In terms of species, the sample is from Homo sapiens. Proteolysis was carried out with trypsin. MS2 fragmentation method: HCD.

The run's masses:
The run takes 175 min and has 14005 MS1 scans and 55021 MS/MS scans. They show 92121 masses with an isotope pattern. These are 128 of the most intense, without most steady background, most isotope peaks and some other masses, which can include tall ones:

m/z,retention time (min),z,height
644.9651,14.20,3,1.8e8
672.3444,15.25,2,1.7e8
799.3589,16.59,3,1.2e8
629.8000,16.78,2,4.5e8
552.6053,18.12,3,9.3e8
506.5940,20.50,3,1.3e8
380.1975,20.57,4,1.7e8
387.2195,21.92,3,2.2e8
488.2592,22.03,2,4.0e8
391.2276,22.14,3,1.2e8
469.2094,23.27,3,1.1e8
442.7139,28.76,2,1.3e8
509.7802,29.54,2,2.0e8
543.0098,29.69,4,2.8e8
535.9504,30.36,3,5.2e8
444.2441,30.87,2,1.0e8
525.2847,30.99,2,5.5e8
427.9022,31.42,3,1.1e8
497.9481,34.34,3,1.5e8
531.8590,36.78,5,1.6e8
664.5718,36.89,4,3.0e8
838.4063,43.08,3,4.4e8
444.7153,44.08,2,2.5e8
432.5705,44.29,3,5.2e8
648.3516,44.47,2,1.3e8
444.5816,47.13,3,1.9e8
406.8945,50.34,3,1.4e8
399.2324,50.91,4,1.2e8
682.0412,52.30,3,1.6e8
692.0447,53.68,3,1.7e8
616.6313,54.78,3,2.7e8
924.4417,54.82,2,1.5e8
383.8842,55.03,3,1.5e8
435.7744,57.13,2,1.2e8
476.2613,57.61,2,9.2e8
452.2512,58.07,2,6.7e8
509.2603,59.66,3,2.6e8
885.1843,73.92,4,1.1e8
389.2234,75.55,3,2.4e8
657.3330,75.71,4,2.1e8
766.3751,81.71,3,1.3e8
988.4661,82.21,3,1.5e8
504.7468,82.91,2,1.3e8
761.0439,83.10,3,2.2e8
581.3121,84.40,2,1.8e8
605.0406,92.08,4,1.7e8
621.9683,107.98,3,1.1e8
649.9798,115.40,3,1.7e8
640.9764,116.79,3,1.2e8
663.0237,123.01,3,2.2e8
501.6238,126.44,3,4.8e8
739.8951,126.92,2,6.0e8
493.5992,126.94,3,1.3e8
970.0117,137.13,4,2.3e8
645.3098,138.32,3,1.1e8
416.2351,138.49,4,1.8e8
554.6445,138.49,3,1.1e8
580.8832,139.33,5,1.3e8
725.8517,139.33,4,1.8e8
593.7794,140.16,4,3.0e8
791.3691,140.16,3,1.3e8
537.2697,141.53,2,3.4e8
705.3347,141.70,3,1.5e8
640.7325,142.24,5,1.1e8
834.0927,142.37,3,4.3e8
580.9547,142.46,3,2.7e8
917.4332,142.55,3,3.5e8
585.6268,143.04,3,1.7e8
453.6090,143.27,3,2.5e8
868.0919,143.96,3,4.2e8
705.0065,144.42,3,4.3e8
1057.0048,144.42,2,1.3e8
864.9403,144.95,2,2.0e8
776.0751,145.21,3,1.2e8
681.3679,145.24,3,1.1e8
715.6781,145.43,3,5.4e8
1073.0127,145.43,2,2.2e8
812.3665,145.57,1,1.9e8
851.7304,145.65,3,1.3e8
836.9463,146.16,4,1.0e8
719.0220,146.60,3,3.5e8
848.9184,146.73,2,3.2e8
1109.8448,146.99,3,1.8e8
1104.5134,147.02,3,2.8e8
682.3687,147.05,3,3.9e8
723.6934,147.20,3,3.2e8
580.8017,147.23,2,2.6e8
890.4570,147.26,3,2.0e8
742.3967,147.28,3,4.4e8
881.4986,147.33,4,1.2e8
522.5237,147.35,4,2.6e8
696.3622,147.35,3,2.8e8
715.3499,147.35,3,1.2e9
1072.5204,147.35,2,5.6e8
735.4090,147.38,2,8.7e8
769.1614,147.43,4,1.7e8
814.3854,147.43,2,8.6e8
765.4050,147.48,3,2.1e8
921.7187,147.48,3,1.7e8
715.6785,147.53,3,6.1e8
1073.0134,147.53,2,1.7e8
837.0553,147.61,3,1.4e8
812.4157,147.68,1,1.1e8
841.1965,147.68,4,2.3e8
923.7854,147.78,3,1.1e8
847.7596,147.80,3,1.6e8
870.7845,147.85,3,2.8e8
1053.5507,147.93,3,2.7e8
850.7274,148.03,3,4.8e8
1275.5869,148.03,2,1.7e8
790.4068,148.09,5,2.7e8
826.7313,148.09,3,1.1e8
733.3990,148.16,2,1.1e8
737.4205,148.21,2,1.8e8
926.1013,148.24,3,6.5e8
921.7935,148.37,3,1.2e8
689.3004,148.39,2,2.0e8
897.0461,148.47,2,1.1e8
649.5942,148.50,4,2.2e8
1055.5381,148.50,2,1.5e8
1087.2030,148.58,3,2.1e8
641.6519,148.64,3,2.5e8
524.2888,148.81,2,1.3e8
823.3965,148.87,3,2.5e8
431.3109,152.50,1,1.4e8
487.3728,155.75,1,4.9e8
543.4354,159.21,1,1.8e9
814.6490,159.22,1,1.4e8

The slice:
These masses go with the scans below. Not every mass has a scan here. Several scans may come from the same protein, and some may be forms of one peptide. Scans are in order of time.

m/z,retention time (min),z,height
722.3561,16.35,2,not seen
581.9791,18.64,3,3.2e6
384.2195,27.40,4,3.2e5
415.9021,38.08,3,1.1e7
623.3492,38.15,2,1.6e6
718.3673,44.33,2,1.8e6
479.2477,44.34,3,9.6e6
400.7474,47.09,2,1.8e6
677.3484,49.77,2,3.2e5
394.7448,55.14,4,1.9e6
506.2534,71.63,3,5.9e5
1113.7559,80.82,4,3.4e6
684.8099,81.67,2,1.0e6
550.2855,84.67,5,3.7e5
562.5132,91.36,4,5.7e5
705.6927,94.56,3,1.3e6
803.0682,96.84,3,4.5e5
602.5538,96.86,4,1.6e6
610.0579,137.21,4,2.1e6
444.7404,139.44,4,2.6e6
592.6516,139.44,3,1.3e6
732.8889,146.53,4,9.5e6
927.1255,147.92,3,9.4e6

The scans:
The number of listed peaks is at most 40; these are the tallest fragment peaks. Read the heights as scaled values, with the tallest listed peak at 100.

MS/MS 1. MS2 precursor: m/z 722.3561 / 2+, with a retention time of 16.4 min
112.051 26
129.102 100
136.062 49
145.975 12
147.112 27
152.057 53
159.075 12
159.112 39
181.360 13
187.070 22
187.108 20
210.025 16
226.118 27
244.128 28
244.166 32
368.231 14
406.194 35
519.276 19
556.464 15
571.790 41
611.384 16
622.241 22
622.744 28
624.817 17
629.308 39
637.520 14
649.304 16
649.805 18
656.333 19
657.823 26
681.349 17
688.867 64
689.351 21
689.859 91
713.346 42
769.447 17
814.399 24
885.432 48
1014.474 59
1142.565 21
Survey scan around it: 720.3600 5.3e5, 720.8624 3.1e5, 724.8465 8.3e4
Proposed sequence: SVDKEASAHISGDK
Confidence: high, 99%
Alternatives: none found
Ions assigned:
112.051 26 n/a
129.102 100 y1-H2O
136.062 49 n/a
145.975 12 n/a
147.112 27 y1
152.057 53 n/a
159.075 12 n/a
159.112 39 a2
181.360 13 n/a
187.070 22 n/a
187.108 20 b2
210.025 16 n/a
226.118 27 n/a
244.128 28 y2-H2O
244.166 32 n/a
368.231 14 n/a
406.194 35 y4
519.276 19 y5
556.464 15 n/a
571.790 41 y11++
611.384 16 n/a
622.241 22 n/a
622.744 28 n/a
624.817 17 n/a
629.308 39 y12++
637.520 14 n/a
649.304 16 b13++
649.805 18 b13++ isotope
656.333 19 y6
657.823 26 n/a
681.349 17 n/a
688.867 64 n/a
689.351 21 n/a
689.859 91 n/a
713.346 42 precursor-H2O++
769.447 17 n/a
814.399 24 y8
885.432 48 y9
1014.474 59 y10
1142.565 21 y11

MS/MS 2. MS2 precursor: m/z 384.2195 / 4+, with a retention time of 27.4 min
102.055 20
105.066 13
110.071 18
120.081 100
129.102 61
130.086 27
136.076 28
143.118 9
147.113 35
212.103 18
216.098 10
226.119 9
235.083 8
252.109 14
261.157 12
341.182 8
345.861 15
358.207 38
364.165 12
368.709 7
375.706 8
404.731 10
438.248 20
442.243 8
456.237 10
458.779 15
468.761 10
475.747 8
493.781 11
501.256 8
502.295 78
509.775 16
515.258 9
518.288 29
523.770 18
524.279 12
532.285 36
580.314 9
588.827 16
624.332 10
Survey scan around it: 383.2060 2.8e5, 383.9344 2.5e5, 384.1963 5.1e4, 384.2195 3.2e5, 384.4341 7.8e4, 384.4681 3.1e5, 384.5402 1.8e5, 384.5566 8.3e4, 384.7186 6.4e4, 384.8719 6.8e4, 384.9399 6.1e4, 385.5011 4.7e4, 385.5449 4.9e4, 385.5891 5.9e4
Proposed sequence: NHKEVERGIIPNK
Confidence: fairly high, 90%
Alternatives: none found
Ions assigned:
102.055 20 imm. E
105.066 13 n/a
110.071 18 imm. H
120.081 100 n/a
129.102 61 y1-H2O
130.086 27 y1-NH3
136.076 28 n/a
143.118 9 n/a
147.113 35 y1
212.103 18 n/a
216.098 10 n/a
226.119 9 n/a
235.083 8 b2-NH3
252.109 14 b2
261.157 12 y2
341.182 8 y3-NH3
345.861 15 n/a
358.207 38 y3
364.165 12 n/a
368.709 7 n/a
375.706 8 n/a
404.731 10 n/a
438.248 20 n/a
442.243 8 VERG internal
456.237 10 n/a
458.779 15 n/a
468.761 10 n/a
475.747 8 b8++
493.781 11 n/a
501.256 8 n/a
502.295 78 n/a
509.775 16 n/a
515.258 9 n/a
518.288 29 n/a
523.770 18 b9-NH3++
524.279 12 n/a
532.285 36 b9++
580.314 9 b10-NH3++
588.827 16 b10++
624.332 10 n/a

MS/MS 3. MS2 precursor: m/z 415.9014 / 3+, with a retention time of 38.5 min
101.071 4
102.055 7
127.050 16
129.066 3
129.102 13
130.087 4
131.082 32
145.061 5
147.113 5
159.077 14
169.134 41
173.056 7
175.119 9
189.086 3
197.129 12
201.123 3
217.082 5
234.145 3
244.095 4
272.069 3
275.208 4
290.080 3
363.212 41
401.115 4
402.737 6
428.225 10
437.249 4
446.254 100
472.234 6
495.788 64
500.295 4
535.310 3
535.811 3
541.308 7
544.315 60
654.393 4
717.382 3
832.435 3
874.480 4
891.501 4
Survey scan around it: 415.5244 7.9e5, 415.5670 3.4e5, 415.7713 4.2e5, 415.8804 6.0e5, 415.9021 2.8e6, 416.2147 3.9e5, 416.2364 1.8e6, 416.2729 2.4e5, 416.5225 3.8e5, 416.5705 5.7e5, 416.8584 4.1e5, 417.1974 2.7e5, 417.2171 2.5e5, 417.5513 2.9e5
Proposed sequence: SAPVSSSLSVRR
Confidence: fairly high, 90%
Alternatives: none found
Ions assigned:
101.071 4 n/a
102.055 7 n/a
127.050 16 n/a
129.066 3 n/a
129.102 13 n/a
130.087 4 n/a
131.082 32 a2
145.061 5 n/a
147.113 5 n/a
159.077 14 b2
169.134 41 PV-CO internal
173.056 7 n/a
175.119 9 y1
189.086 3 n/a
197.129 12 PV internal
201.123 3 SL internal
217.082 5 n/a
234.145 3 n/a
244.095 4 n/a
272.069 3 n/a
275.208 4 n/a
290.080 3 n/a
363.212 41 y10+++
401.115 4 n/a
402.737 6 y7++
428.225 10 n/a
437.249 4 y8-H2O++
446.254 100 y8++
472.234 6 n/a
495.788 64 y9++
500.295 4 y4-NH3
535.310 3 y10-H2O++
535.811 3 y10-H2O++ isotope
541.308 7 n/a
544.315 60 y10++
654.393 4 n/a
717.382 3 n/a
832.435 3 n/a
874.480 4 y8-NH3
891.501 4 y8

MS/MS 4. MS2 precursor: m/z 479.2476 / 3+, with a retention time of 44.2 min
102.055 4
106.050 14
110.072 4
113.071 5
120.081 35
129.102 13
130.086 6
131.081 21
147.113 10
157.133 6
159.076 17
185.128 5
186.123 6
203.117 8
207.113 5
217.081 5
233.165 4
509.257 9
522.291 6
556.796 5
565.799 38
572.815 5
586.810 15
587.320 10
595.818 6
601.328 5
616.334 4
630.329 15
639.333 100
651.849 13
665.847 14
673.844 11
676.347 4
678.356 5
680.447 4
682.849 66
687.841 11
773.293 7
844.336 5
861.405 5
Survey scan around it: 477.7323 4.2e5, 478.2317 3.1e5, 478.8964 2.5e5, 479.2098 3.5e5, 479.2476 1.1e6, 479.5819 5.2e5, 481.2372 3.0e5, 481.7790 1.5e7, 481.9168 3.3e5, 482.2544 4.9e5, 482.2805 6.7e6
Proposed sequence: ASFLRAQERAAES
Confidence: high, 99%
Alternatives: none found
Ions assigned:
102.055 4 imm. E
106.050 14 y1
110.072 4 n/a
113.071 5 n/a
120.081 35 imm. F
129.102 13 n/a
130.086 6 n/a
131.081 21 a2
147.113 10 n/a
157.133 6 n/a
159.076 17 b2
185.128 5 n/a
186.123 6 n/a
203.117 8 n/a
207.113 5 n/a
217.081 5 y2-H2O
233.165 4 n/a
509.257 9 y9++
522.291 6 n/a
556.796 5 b10-H2O++
565.799 38 n/a
572.815 5 n/a
586.810 15 n/a
587.320 10 n/a
595.818 6 n/a
601.328 5 b11++
616.334 4 n/a
630.329 15 y11-H2O++
639.333 100 y11++
651.849 13 n/a
665.847 14 b12++
673.844 11 y12-H2O++
676.347 4 n/a
678.356 5 n/a
680.447 4 n/a
682.849 66 y12++
687.841 11 n/a
773.293 7 n/a
844.336 5 n/a
861.405 5 y8

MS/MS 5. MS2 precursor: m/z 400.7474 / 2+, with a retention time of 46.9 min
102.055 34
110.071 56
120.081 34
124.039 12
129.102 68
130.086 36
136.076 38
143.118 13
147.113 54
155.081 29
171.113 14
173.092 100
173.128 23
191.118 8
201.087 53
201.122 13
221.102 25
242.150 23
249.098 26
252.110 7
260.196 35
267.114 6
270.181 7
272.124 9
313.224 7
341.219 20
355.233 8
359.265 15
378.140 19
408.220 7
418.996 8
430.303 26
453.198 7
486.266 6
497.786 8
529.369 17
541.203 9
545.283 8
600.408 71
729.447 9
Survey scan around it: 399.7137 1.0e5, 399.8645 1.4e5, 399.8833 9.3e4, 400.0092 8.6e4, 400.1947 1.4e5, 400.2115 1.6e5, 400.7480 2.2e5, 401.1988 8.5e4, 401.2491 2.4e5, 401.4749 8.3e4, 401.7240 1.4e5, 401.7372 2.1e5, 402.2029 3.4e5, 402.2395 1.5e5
Proposed sequence: AEAVAVLK
Confidence: high, 99%
Alternatives: none found
Ions assigned:
102.055 34 imm. E
110.071 56 n/a
120.081 34 n/a
124.039 12 n/a
129.102 68 y1-H2O
130.086 36 y1-NH3
136.076 38 n/a
143.118 13 AV-CO internal
147.113 54 y1
155.081 29 n/a
171.113 14 AV internal
173.092 100 a2
173.128 23 n/a
191.118 8 n/a
201.087 53 b2
201.122 13 n/a
221.102 25 n/a
242.150 23 AVA internal
249.098 26 n/a
252.110 7 n/a
260.196 35 y2
267.114 6 n/a
270.181 7 VAV internal
272.124 9 b3
313.224 7 n/a
341.219 20 AVAV internal
355.233 8 n/a
359.265 15 y3
378.140 19 n/a
408.220 7 n/a
418.996 8 n/a
430.303 26 y4
453.198 7 n/a
486.266 6 n/a
497.786 8 n/a
529.369 17 y5
541.203 9 n/a
545.283 8 n/a
600.408 71 y6
729.447 9 y7

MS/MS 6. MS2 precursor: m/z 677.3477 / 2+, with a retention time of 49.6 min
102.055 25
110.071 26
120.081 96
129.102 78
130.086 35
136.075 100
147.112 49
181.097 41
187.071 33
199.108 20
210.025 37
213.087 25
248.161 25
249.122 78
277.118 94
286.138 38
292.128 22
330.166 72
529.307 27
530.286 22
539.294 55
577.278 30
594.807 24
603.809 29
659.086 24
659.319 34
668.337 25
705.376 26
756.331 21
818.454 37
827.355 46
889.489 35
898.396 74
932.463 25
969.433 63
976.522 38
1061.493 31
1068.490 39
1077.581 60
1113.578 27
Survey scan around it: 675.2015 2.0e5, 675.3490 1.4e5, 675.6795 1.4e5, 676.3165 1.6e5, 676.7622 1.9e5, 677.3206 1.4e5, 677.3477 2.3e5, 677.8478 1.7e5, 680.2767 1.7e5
Proposed sequence: FETSALKEEATK
Confidence: high, 99%
Alternatives: none found
Ions assigned:
102.055 25 imm. E
110.071 26 n/a
120.081 96 imm. F
129.102 78 y1-H2O
130.086 35 y1-NH3
136.075 100 n/a
147.112 49 y1
181.097 41 n/a
187.071 33 n/a
199.108 20 n/a
210.025 37 n/a
213.087 25 n/a
248.161 25 y2
249.122 78 a2
277.118 94 b2
286.138 38 n/a
292.128 22 n/a
330.166 72 n/a
529.307 27 n/a
530.286 22 y10-H2O++
539.294 55 y10++
577.278 30 y5
594.807 24 y11-H2O++
603.809 29 y11++
659.086 24 n/a
659.319 34 n/a
668.337 25 precursor-H2O++
705.376 26 y6
756.331 21 n/a
818.454 37 y7
827.355 46 n/a
889.489 35 y8
898.396 74 n/a
932.463 25 n/a
969.433 63 n/a
976.522 38 y9
1061.493 31 n/a
1068.490 39 n/a
1077.581 60 y10
1113.578 27 n/a

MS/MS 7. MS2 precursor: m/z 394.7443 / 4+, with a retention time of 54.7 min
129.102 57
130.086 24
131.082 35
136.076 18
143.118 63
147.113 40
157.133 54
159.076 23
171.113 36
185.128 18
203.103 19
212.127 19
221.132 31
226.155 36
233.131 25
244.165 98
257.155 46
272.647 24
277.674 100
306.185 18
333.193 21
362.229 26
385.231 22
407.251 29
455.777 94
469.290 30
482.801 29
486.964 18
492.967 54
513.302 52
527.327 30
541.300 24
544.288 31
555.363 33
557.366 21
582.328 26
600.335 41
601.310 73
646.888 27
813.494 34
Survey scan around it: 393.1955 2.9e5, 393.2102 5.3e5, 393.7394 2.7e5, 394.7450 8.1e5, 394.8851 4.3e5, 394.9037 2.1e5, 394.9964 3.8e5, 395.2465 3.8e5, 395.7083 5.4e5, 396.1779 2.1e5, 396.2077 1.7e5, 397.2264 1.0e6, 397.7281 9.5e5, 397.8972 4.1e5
Proposed sequence: VAIIRTPPKSPATPK
Confidence: high, 99%
Alternatives: none found
Ions assigned:
129.102 57 y1-H2O
130.086 24 y1-NH3
131.082 35 n/a
136.076 18 n/a
143.118 63 a2
147.113 40 y1
157.133 54 n/a
159.076 23 n/a
171.113 36 b2
185.128 18 n/a
203.103 19 n/a
212.127 19 n/a
221.132 31 n/a
226.155 36 y2-H2O
233.131 25 n/a
244.165 98 y2
257.155 46 y5++
272.647 24 n/a
277.674 100 n/a
306.185 18 n/a
333.193 21 n/a
362.229 26 n/a
385.231 22 n/a
407.251 29 n/a
455.777 94 n/a
469.290 30 y13+++
482.801 29 n/a
486.964 18 n/a
492.967 54 y14+++
513.302 52 y5
527.327 30 n/a
541.300 24 n/a
544.288 31 n/a
555.363 33 n/a
557.366 21 n/a
582.328 26 y6-H2O
600.335 41 y6
601.310 73 n/a
646.888 27 y12++
813.494 34 n/a

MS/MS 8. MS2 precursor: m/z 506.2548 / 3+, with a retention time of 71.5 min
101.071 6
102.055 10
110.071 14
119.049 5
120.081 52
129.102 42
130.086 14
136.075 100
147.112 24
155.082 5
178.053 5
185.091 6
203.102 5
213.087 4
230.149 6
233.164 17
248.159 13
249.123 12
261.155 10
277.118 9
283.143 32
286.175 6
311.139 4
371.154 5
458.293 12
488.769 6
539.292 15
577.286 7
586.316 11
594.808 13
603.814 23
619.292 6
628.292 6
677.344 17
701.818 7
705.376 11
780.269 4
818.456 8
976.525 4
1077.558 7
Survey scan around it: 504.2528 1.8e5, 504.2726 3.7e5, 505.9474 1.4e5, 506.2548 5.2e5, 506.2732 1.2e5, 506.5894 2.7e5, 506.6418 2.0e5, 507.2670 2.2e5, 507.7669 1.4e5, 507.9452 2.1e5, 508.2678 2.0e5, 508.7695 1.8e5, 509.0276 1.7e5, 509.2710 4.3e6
Relative to scan 6, the neutral mass is about 163.06 Da heavier. Shared peaks include that scan's y2, y5, y6, y7, y9, y10, y10++ and y11++.
Proposed sequence: YFETSALKEEATK
Confidence: high, 99%
Alternatives: none found
Ions assigned:
101.071 6 n/a
102.055 10 imm. E
110.071 14 n/a
119.049 5 n/a
120.081 52 imm. F
129.102 42 y1-H2O
130.086 14 y1-NH3
136.075 100 imm. Y
147.112 24 y1
155.082 5 n/a
178.053 5 n/a
185.091 6 n/a
203.102 5 n/a
213.087 4 n/a
230.149 6 y2-H2O
233.164 17 n/a
248.159 13 y2
249.123 12 FE-CO internal
261.155 10 n/a
277.118 9 FE internal
283.143 32 a2
286.175 6 n/a
311.139 4 b2
371.154 5 n/a
458.293 12 n/a
488.769 6 y9++
539.292 15 y10++
577.286 7 y5
586.316 11 n/a
594.808 13 y11-H2O++
603.814 23 y11++
619.292 6 n/a
628.292 6 n/a
677.344 17 y12++
701.818 7 n/a
705.376 11 y6
780.269 4 n/a
818.456 8 y7
976.525 4 y9
1077.558 7 y10

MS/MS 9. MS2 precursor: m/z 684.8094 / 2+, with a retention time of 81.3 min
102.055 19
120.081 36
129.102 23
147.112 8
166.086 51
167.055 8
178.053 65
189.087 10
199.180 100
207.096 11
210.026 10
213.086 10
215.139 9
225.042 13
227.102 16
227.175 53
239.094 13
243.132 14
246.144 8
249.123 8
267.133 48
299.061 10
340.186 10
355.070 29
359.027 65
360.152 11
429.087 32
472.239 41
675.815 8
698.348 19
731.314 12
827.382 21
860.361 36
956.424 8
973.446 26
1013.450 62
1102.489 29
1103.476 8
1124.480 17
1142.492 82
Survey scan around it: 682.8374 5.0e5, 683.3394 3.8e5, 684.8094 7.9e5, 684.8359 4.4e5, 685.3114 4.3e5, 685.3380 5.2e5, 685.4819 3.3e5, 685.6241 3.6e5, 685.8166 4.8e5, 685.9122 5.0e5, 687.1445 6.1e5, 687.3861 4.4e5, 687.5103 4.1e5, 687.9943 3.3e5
Proposed sequence: KTEEAGDEIETF
Confidence: fairly high, 90%
Alternatives: none found
Ions assigned:
102.055 19 imm. E
120.081 36 imm. F
129.102 23 n/a
147.112 8 n/a
166.086 51 y1
167.055 8 n/a
178.053 65 n/a
189.087 10 n/a
199.180 100 n/a
207.096 11 n/a
210.026 10 n/a
213.086 10 n/a
215.139 9 n/a
225.042 13 n/a
227.102 16 n/a
227.175 53 n/a
239.094 13 n/a
243.132 14 n/a
246.144 8 n/a
249.123 8 y2-H2O
267.133 48 y2
299.061 10 n/a
340.186 10 n/a
355.070 29 n/a
359.027 65 n/a
360.152 11 n/a
429.087 32 n/a
472.239 41 n/a
675.815 8 n/a
698.348 19 n/a
731.314 12 b7
827.382 21 n/a
860.361 36 b8
956.424 8 b9-NH3
973.446 26 b9
1013.450 62 n/a
1102.489 29 b10
1103.476 8 n/a
1124.480 17 n/a
1142.492 82 n/a

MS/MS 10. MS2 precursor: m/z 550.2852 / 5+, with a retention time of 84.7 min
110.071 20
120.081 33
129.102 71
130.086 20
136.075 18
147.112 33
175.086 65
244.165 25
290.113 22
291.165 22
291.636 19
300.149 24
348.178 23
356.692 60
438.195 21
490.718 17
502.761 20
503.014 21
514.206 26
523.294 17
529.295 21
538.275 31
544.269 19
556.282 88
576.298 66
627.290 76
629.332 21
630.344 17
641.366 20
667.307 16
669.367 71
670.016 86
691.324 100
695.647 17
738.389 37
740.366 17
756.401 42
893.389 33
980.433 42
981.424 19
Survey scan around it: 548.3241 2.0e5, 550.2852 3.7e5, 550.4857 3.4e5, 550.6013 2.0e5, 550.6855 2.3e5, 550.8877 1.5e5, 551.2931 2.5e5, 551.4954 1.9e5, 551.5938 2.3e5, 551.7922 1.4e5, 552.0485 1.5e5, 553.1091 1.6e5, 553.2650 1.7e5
Proposed sequence: FN(deam)HNLLPSETAHKPDLSSKTPTSPK
Confidence: low, 45%
Alternatives: FNHN(deam)LLPSETAHKPDLSSKTPTSPK [low, 40%]
Too few site-determining ions to place the modification firmly.
Ions assigned, assuming the first:
110.071 20 imm. H
120.081 33 imm. F
129.102 71 y1-H2O
130.086 20 y1-NH3
136.075 18 n/a
147.112 33 y1
175.086 65 n/a
244.165 25 y2
290.113 22 n/a
291.165 22 n/a
291.636 19 n/a
300.149 24 n/a
348.178 23 n/a
356.692 60 n/a
438.195 21 n/a
490.718 17 n/a
502.761 20 n/a
503.014 21 n/a
514.206 26 b4
523.294 17 y10++
529.295 21 y5
538.275 31 n/a
544.269 19 n/a
556.282 88 n/a
576.298 66 n/a
627.290 76 b5
629.332 21 y12++
630.344 17 y6
641.366 20 n/a
667.307 16 n/a
669.367 71 n/a
670.016 86 y19+++
691.324 100 n/a
695.647 17 n/a
738.389 37 n/a
740.366 17 b6
756.401 42 n/a
893.389 33 n/a
980.433 42 n/a
981.424 19 n/a

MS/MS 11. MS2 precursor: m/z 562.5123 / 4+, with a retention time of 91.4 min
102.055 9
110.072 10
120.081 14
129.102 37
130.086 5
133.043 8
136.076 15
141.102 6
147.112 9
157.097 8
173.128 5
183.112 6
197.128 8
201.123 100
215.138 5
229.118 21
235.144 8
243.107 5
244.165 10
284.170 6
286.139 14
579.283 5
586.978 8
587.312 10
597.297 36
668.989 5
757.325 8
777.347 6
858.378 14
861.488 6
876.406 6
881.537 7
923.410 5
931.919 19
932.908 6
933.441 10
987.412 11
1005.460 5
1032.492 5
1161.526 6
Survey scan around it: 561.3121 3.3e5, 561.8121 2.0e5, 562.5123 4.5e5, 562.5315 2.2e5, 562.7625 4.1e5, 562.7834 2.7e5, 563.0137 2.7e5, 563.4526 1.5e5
Proposed sequence: DLGVSGAREEFVETC(cam)PSEHK
Confidence: fairly high, 90%
Alternatives: none found
Ions assigned:
102.055 9 imm. E
110.072 10 imm. H
120.081 14 imm. F
129.102 37 y1-H2O
130.086 5 y1-NH3
133.043 8 imm. C(cam)
136.076 15 n/a
141.102 6 n/a
147.112 9 y1
157.097 8 GV internal
173.128 5 n/a
183.112 6 n/a
197.128 8 n/a
201.123 100 a2
215.138 5 n/a
229.118 21 b2
235.144 8 n/a
243.107 5 n/a
244.165 10 n/a
284.170 6 y2
286.139 14 b3
579.283 5 y5-H2O
586.978 8 n/a
587.312 10 n/a
597.297 36 y5
668.989 5 n/a
757.325 8 y6
777.347 6 n/a
858.378 14 y7
861.488 6 n/a
876.406 6 n/a
881.537 7 n/a
923.410 5 y16-NH3++
931.919 19 y16++
932.908 6 n/a
933.441 10 n/a
987.412 11 y8
1005.460 5 n/a
1032.492 5 n/a
1161.526 6 n/a

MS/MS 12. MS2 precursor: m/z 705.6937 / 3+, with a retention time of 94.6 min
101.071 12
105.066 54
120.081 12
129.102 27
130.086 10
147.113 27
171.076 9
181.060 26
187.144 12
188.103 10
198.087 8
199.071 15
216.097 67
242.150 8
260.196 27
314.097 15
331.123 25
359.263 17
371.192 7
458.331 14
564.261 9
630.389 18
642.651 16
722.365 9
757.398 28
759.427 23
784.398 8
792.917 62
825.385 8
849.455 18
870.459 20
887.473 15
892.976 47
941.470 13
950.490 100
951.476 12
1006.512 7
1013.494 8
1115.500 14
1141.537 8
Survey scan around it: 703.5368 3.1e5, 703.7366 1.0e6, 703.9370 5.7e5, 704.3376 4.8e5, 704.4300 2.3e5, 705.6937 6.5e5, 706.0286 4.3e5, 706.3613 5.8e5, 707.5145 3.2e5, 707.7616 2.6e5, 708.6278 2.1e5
Proposed sequence: SQDSLAARDGNIQEGDVVLK
Confidence: high, 99%
Alternatives: none found
Ions assigned:
101.071 12 imm. Q
105.066 54 n/a
120.081 12 n/a
129.102 27 y1-H2O
130.086 10 y1-NH3
147.113 27 y1
171.076 9 n/a
181.060 26 n/a
187.144 12 n/a
188.103 10 a2
198.087 8 b2-H2O
199.071 15 b2-NH3
216.097 67 b2
242.150 8 IQ internal
260.196 27 y2
314.097 15 b3-NH3
331.123 25 b3
359.263 17 y3
371.192 7 IQE internal
458.331 14 y4
564.261 9 n/a
630.389 18 n/a
642.651 16 n/a
722.365 9 n/a
757.398 28 y14++
759.427 23 y7
784.398 8 y15-NH3++
792.917 62 y15++
825.385 8 n/a
849.455 18 y16++
870.459 20 y8-NH3
887.473 15 y8
892.976 47 y17++
941.470 13 n/a
950.490 100 y18++
951.476 12 n/a
1006.512 7 n/a
1013.494 8 n/a
1115.500 14 b11
1141.537 8 n/a

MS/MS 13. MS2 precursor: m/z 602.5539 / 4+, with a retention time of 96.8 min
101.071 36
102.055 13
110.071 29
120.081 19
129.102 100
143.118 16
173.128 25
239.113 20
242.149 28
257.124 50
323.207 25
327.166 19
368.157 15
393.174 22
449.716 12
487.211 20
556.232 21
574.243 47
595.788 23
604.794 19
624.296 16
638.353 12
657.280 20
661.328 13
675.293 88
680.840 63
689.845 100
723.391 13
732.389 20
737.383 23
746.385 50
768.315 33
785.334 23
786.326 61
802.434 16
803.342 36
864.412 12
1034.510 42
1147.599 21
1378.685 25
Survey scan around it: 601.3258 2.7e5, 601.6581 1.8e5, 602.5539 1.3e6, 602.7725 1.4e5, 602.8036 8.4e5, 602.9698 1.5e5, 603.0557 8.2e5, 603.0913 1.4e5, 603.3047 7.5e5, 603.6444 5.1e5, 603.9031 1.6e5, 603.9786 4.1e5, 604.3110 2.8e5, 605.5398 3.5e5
Proposed sequence: ESKPPKPADEEIGIIQTSTEHT
Confidence: fairly high, 90%
Alternatives: none found
Ions assigned:
101.071 36 imm. Q
102.055 13 a1
110.071 29 imm. H
120.081 19 n/a
129.102 100 n/a
143.118 16 n/a
173.128 25 n/a
239.113 20 y2-H2O
242.149 28 IQ internal
257.124 50 y2
323.207 25 KPP internal
327.166 19 b3-H2O
368.157 15 y3-H2O
393.174 22 y7-H2O++
449.716 12 y8-H2O++
487.211 20 y4
556.232 21 y5-H2O
574.243 47 y5
595.788 23 b11-H2O++
604.794 19 b11++
624.296 16 n/a
638.353 12 n/a
657.280 20 y6-H2O
661.328 13 b12++
675.293 88 y6
680.840 63 b13-H2O++
689.845 100 b13++
723.391 13 n/a
732.389 20 n/a
737.383 23 b14-H2O++
746.385 50 b14++
768.315 33 n/a
785.334 23 y7-H2O
786.326 61 y7-NH3
802.434 16 n/a
803.342 36 y7
864.412 12 n/a
1034.510 42 n/a
1147.599 21 n/a
1378.685 25 b13

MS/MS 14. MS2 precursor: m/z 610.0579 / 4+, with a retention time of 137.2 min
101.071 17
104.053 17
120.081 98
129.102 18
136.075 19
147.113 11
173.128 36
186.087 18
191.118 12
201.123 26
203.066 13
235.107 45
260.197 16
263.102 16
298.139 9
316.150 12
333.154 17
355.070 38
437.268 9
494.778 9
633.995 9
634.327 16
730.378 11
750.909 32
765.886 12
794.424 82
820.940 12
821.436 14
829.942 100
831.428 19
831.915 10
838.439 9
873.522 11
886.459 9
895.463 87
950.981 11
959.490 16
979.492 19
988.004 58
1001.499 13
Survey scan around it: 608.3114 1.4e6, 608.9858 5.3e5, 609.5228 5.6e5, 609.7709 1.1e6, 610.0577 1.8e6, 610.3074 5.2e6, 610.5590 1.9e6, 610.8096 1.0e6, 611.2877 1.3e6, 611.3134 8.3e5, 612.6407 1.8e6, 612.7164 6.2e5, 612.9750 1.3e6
Proposed sequence: ISDFGQMASGLNIDDRRATELK
Confidence: high, 99%
Alternatives: none found
Ions assigned:
101.071 17 imm. Q
104.053 17 imm. M
120.081 98 imm. F
129.102 18 y1-H2O
136.075 19 n/a
147.113 11 y1
173.128 36 a2
186.087 18 GQ internal
191.118 12 n/a
201.123 26 b2
203.066 13 SD internal
235.107 45 DF-CO internal
260.197 16 y2
263.102 16 DF internal
298.139 9 b3-H2O
316.150 12 b3
333.154 17 FGQ internal
355.070 38 n/a
437.268 9 y7++
494.778 9 y8++
633.995 9 n/a
634.327 16 n/a
730.378 11 n/a
750.909 32 y13++
765.886 12 n/a
794.424 82 y14++
820.940 12 y15-H2O++
821.436 14 y15-NH3++
829.942 100 y15++
831.428 19 n/a
831.915 10 n/a
838.439 9 n/a
873.522 11 y7
886.459 9 y16-H2O++
895.463 87 y16++
950.981 11 y17-NH3++
959.490 16 y17++
979.492 19 y18-NH3++
988.004 58 y18++
1001.499 13 n/a

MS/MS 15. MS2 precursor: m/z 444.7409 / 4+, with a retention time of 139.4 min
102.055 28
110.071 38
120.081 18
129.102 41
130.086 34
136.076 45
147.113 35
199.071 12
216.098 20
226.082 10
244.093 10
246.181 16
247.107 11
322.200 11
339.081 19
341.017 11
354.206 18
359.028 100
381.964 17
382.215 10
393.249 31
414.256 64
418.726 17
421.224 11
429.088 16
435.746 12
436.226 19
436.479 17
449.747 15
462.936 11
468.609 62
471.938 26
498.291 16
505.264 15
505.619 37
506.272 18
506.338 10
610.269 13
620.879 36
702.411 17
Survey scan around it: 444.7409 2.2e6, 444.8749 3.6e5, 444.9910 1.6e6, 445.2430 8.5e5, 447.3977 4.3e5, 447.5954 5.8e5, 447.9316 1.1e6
Proposed sequence: NEEYGLRLASHIFVK
Confidence: high, 99%
Alternatives: none found
Ions assigned:
102.055 28 imm. E
110.071 38 imm. H
120.081 18 imm. F
129.102 41 y1-H2O
130.086 34 y1-NH3
136.076 45 imm. Y
147.113 35 y1
199.071 12 n/a
216.098 20 a2
226.082 10 b2-H2O
244.093 10 b2
246.181 16 y2
247.107 11 n/a
322.200 11 y5++
339.081 19 n/a
341.017 11 n/a
354.206 18 n/a
359.028 100 n/a
381.964 17 n/a
382.215 10 n/a
393.249 31 y3
414.256 64 y11+++
418.726 17 n/a
421.224 11 n/a
429.088 16 n/a
435.746 12 n/a
436.226 19 n/a
436.479 17 n/a
449.747 15 n/a
462.936 11 n/a
468.609 62 y12+++
471.938 26 n/a
498.291 16 n/a
505.264 15 n/a
505.619 37 n/a
506.272 18 n/a
506.338 10 y4
610.269 13 n/a
620.879 36 y11++
702.411 17 y12++

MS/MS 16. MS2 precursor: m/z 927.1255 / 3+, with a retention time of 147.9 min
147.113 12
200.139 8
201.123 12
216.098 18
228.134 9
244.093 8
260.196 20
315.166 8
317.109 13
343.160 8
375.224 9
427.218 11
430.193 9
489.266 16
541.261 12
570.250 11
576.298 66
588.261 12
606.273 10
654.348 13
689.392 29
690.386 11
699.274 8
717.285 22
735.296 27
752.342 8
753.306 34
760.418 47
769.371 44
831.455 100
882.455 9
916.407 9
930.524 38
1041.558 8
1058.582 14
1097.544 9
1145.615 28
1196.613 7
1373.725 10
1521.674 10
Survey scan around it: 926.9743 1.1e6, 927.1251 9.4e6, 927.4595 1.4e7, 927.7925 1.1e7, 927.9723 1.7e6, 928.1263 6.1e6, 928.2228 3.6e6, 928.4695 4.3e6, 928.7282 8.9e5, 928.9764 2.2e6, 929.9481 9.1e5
Proposed sequence: SSSSGSLM(ox)PSLENLDLSQVAAISNDLK
Confidence: high, 99%
Alternatives: none found
Ions assigned:
147.113 12 y1
200.139 8 NL-CO internal
201.123 12 SL internal
216.098 18 SQ internal
228.134 9 NL internal
244.093 8 b3-H2O
260.196 20 y2
315.166 8 SQV internal
317.109 13 SND internal
343.160 8 NLD internal
375.224 9 y3
427.218 11 PSLE internal
430.193 9 ISND internal
489.266 16 y4
541.261 12 PSLEN internal
570.250 11 n/a
576.298 66 y5
588.261 12 b7-H2O
606.273 10 b7
654.348 13 PSLENL internal
689.392 29 n/a
690.386 11 n/a
699.274 8 n/a
717.285 22 n/a
735.296 27 b8-H2O
752.342 8 n/a
753.306 34 b8
760.418 47 y7
769.371 44 n/a
831.455 100 y8
882.455 9 n/a
916.407 9 n/a
930.524 38 y9
1041.558 8 y10-NH3
1058.582 14 y10
1097.544 9 n/a
1145.615 28 y11
1196.613 7 n/a
1373.725 10 y13
1521.674 10 b15

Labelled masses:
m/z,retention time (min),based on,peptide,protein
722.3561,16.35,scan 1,SVDKEASAHISGDK,MAP2
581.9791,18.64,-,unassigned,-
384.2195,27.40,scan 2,NHKEVERGIIPNK,TJP1
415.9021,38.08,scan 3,SAPVSSSLSVRR,NEFL
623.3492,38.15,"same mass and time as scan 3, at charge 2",SAPVSSSLSVRR,NEFL
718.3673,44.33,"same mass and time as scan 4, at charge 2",ASFLRAQERAAES,RPL5
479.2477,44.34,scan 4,ASFLRAQERAAES,RPL5
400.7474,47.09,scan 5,AEAVAVLK,MAP2
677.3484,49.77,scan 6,FETSALKEEATK,MAP2
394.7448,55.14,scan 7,VAIIRTPPKSPATPK,MAP2
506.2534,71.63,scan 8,YFETSALKEEATK,MAP2
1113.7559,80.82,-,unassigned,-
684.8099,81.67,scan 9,KTEEAGDEIETF,MAP2
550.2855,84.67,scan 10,FN(deam)HNLLPSETAHKPDLSSKTPTSPK (site uncertain),TJP1
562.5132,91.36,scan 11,DLGVSGAREEFVETC(cam)PSEHK,MAP2
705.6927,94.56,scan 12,SQDSLAARDGNIQEGDVVLK,TJP1
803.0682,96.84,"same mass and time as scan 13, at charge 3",ESKPPKPADEEIGIIQTSTEHT,MAP2
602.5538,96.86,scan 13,ESKPPKPADEEIGIIQTSTEHT,MAP2
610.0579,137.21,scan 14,ISDFGQMASGLNIDDRRATELK,MAP2
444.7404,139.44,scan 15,NEEYGLRLASHIFVK,TJP1
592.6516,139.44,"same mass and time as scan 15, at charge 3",NEEYGLRLASHIFVK,TJP1
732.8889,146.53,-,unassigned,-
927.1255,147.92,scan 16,SSSSGSLM(ox)PSLENLDLSQVAAISNDLK,NEFL

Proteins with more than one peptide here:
- Scans 1, 5, 6, 7, 8, 9, 11, 13 and 14: 9 peptides of Microtubule-associated protein 2 (MAP2, P11137). These scans cover residues 100-107, 459-480, 572-584, 930-943, 979-990, 1050-1071, 1259-1278 and 1644-1658 of its 1827 residues.
- Scans 2, 10, 12 and 15: 4 peptides of Tight junction protein 1 (TJP1, Q07157). These scans cover residues 195-209, 212-231, 565-577 and 1548-1572 of its 1748 residues.
- Scans 3 and 16: 2 peptides of Neurofilament light polypeptide (NEFL, P07196). These scans cover residues 44-55 and 58-84 of its 543 residues.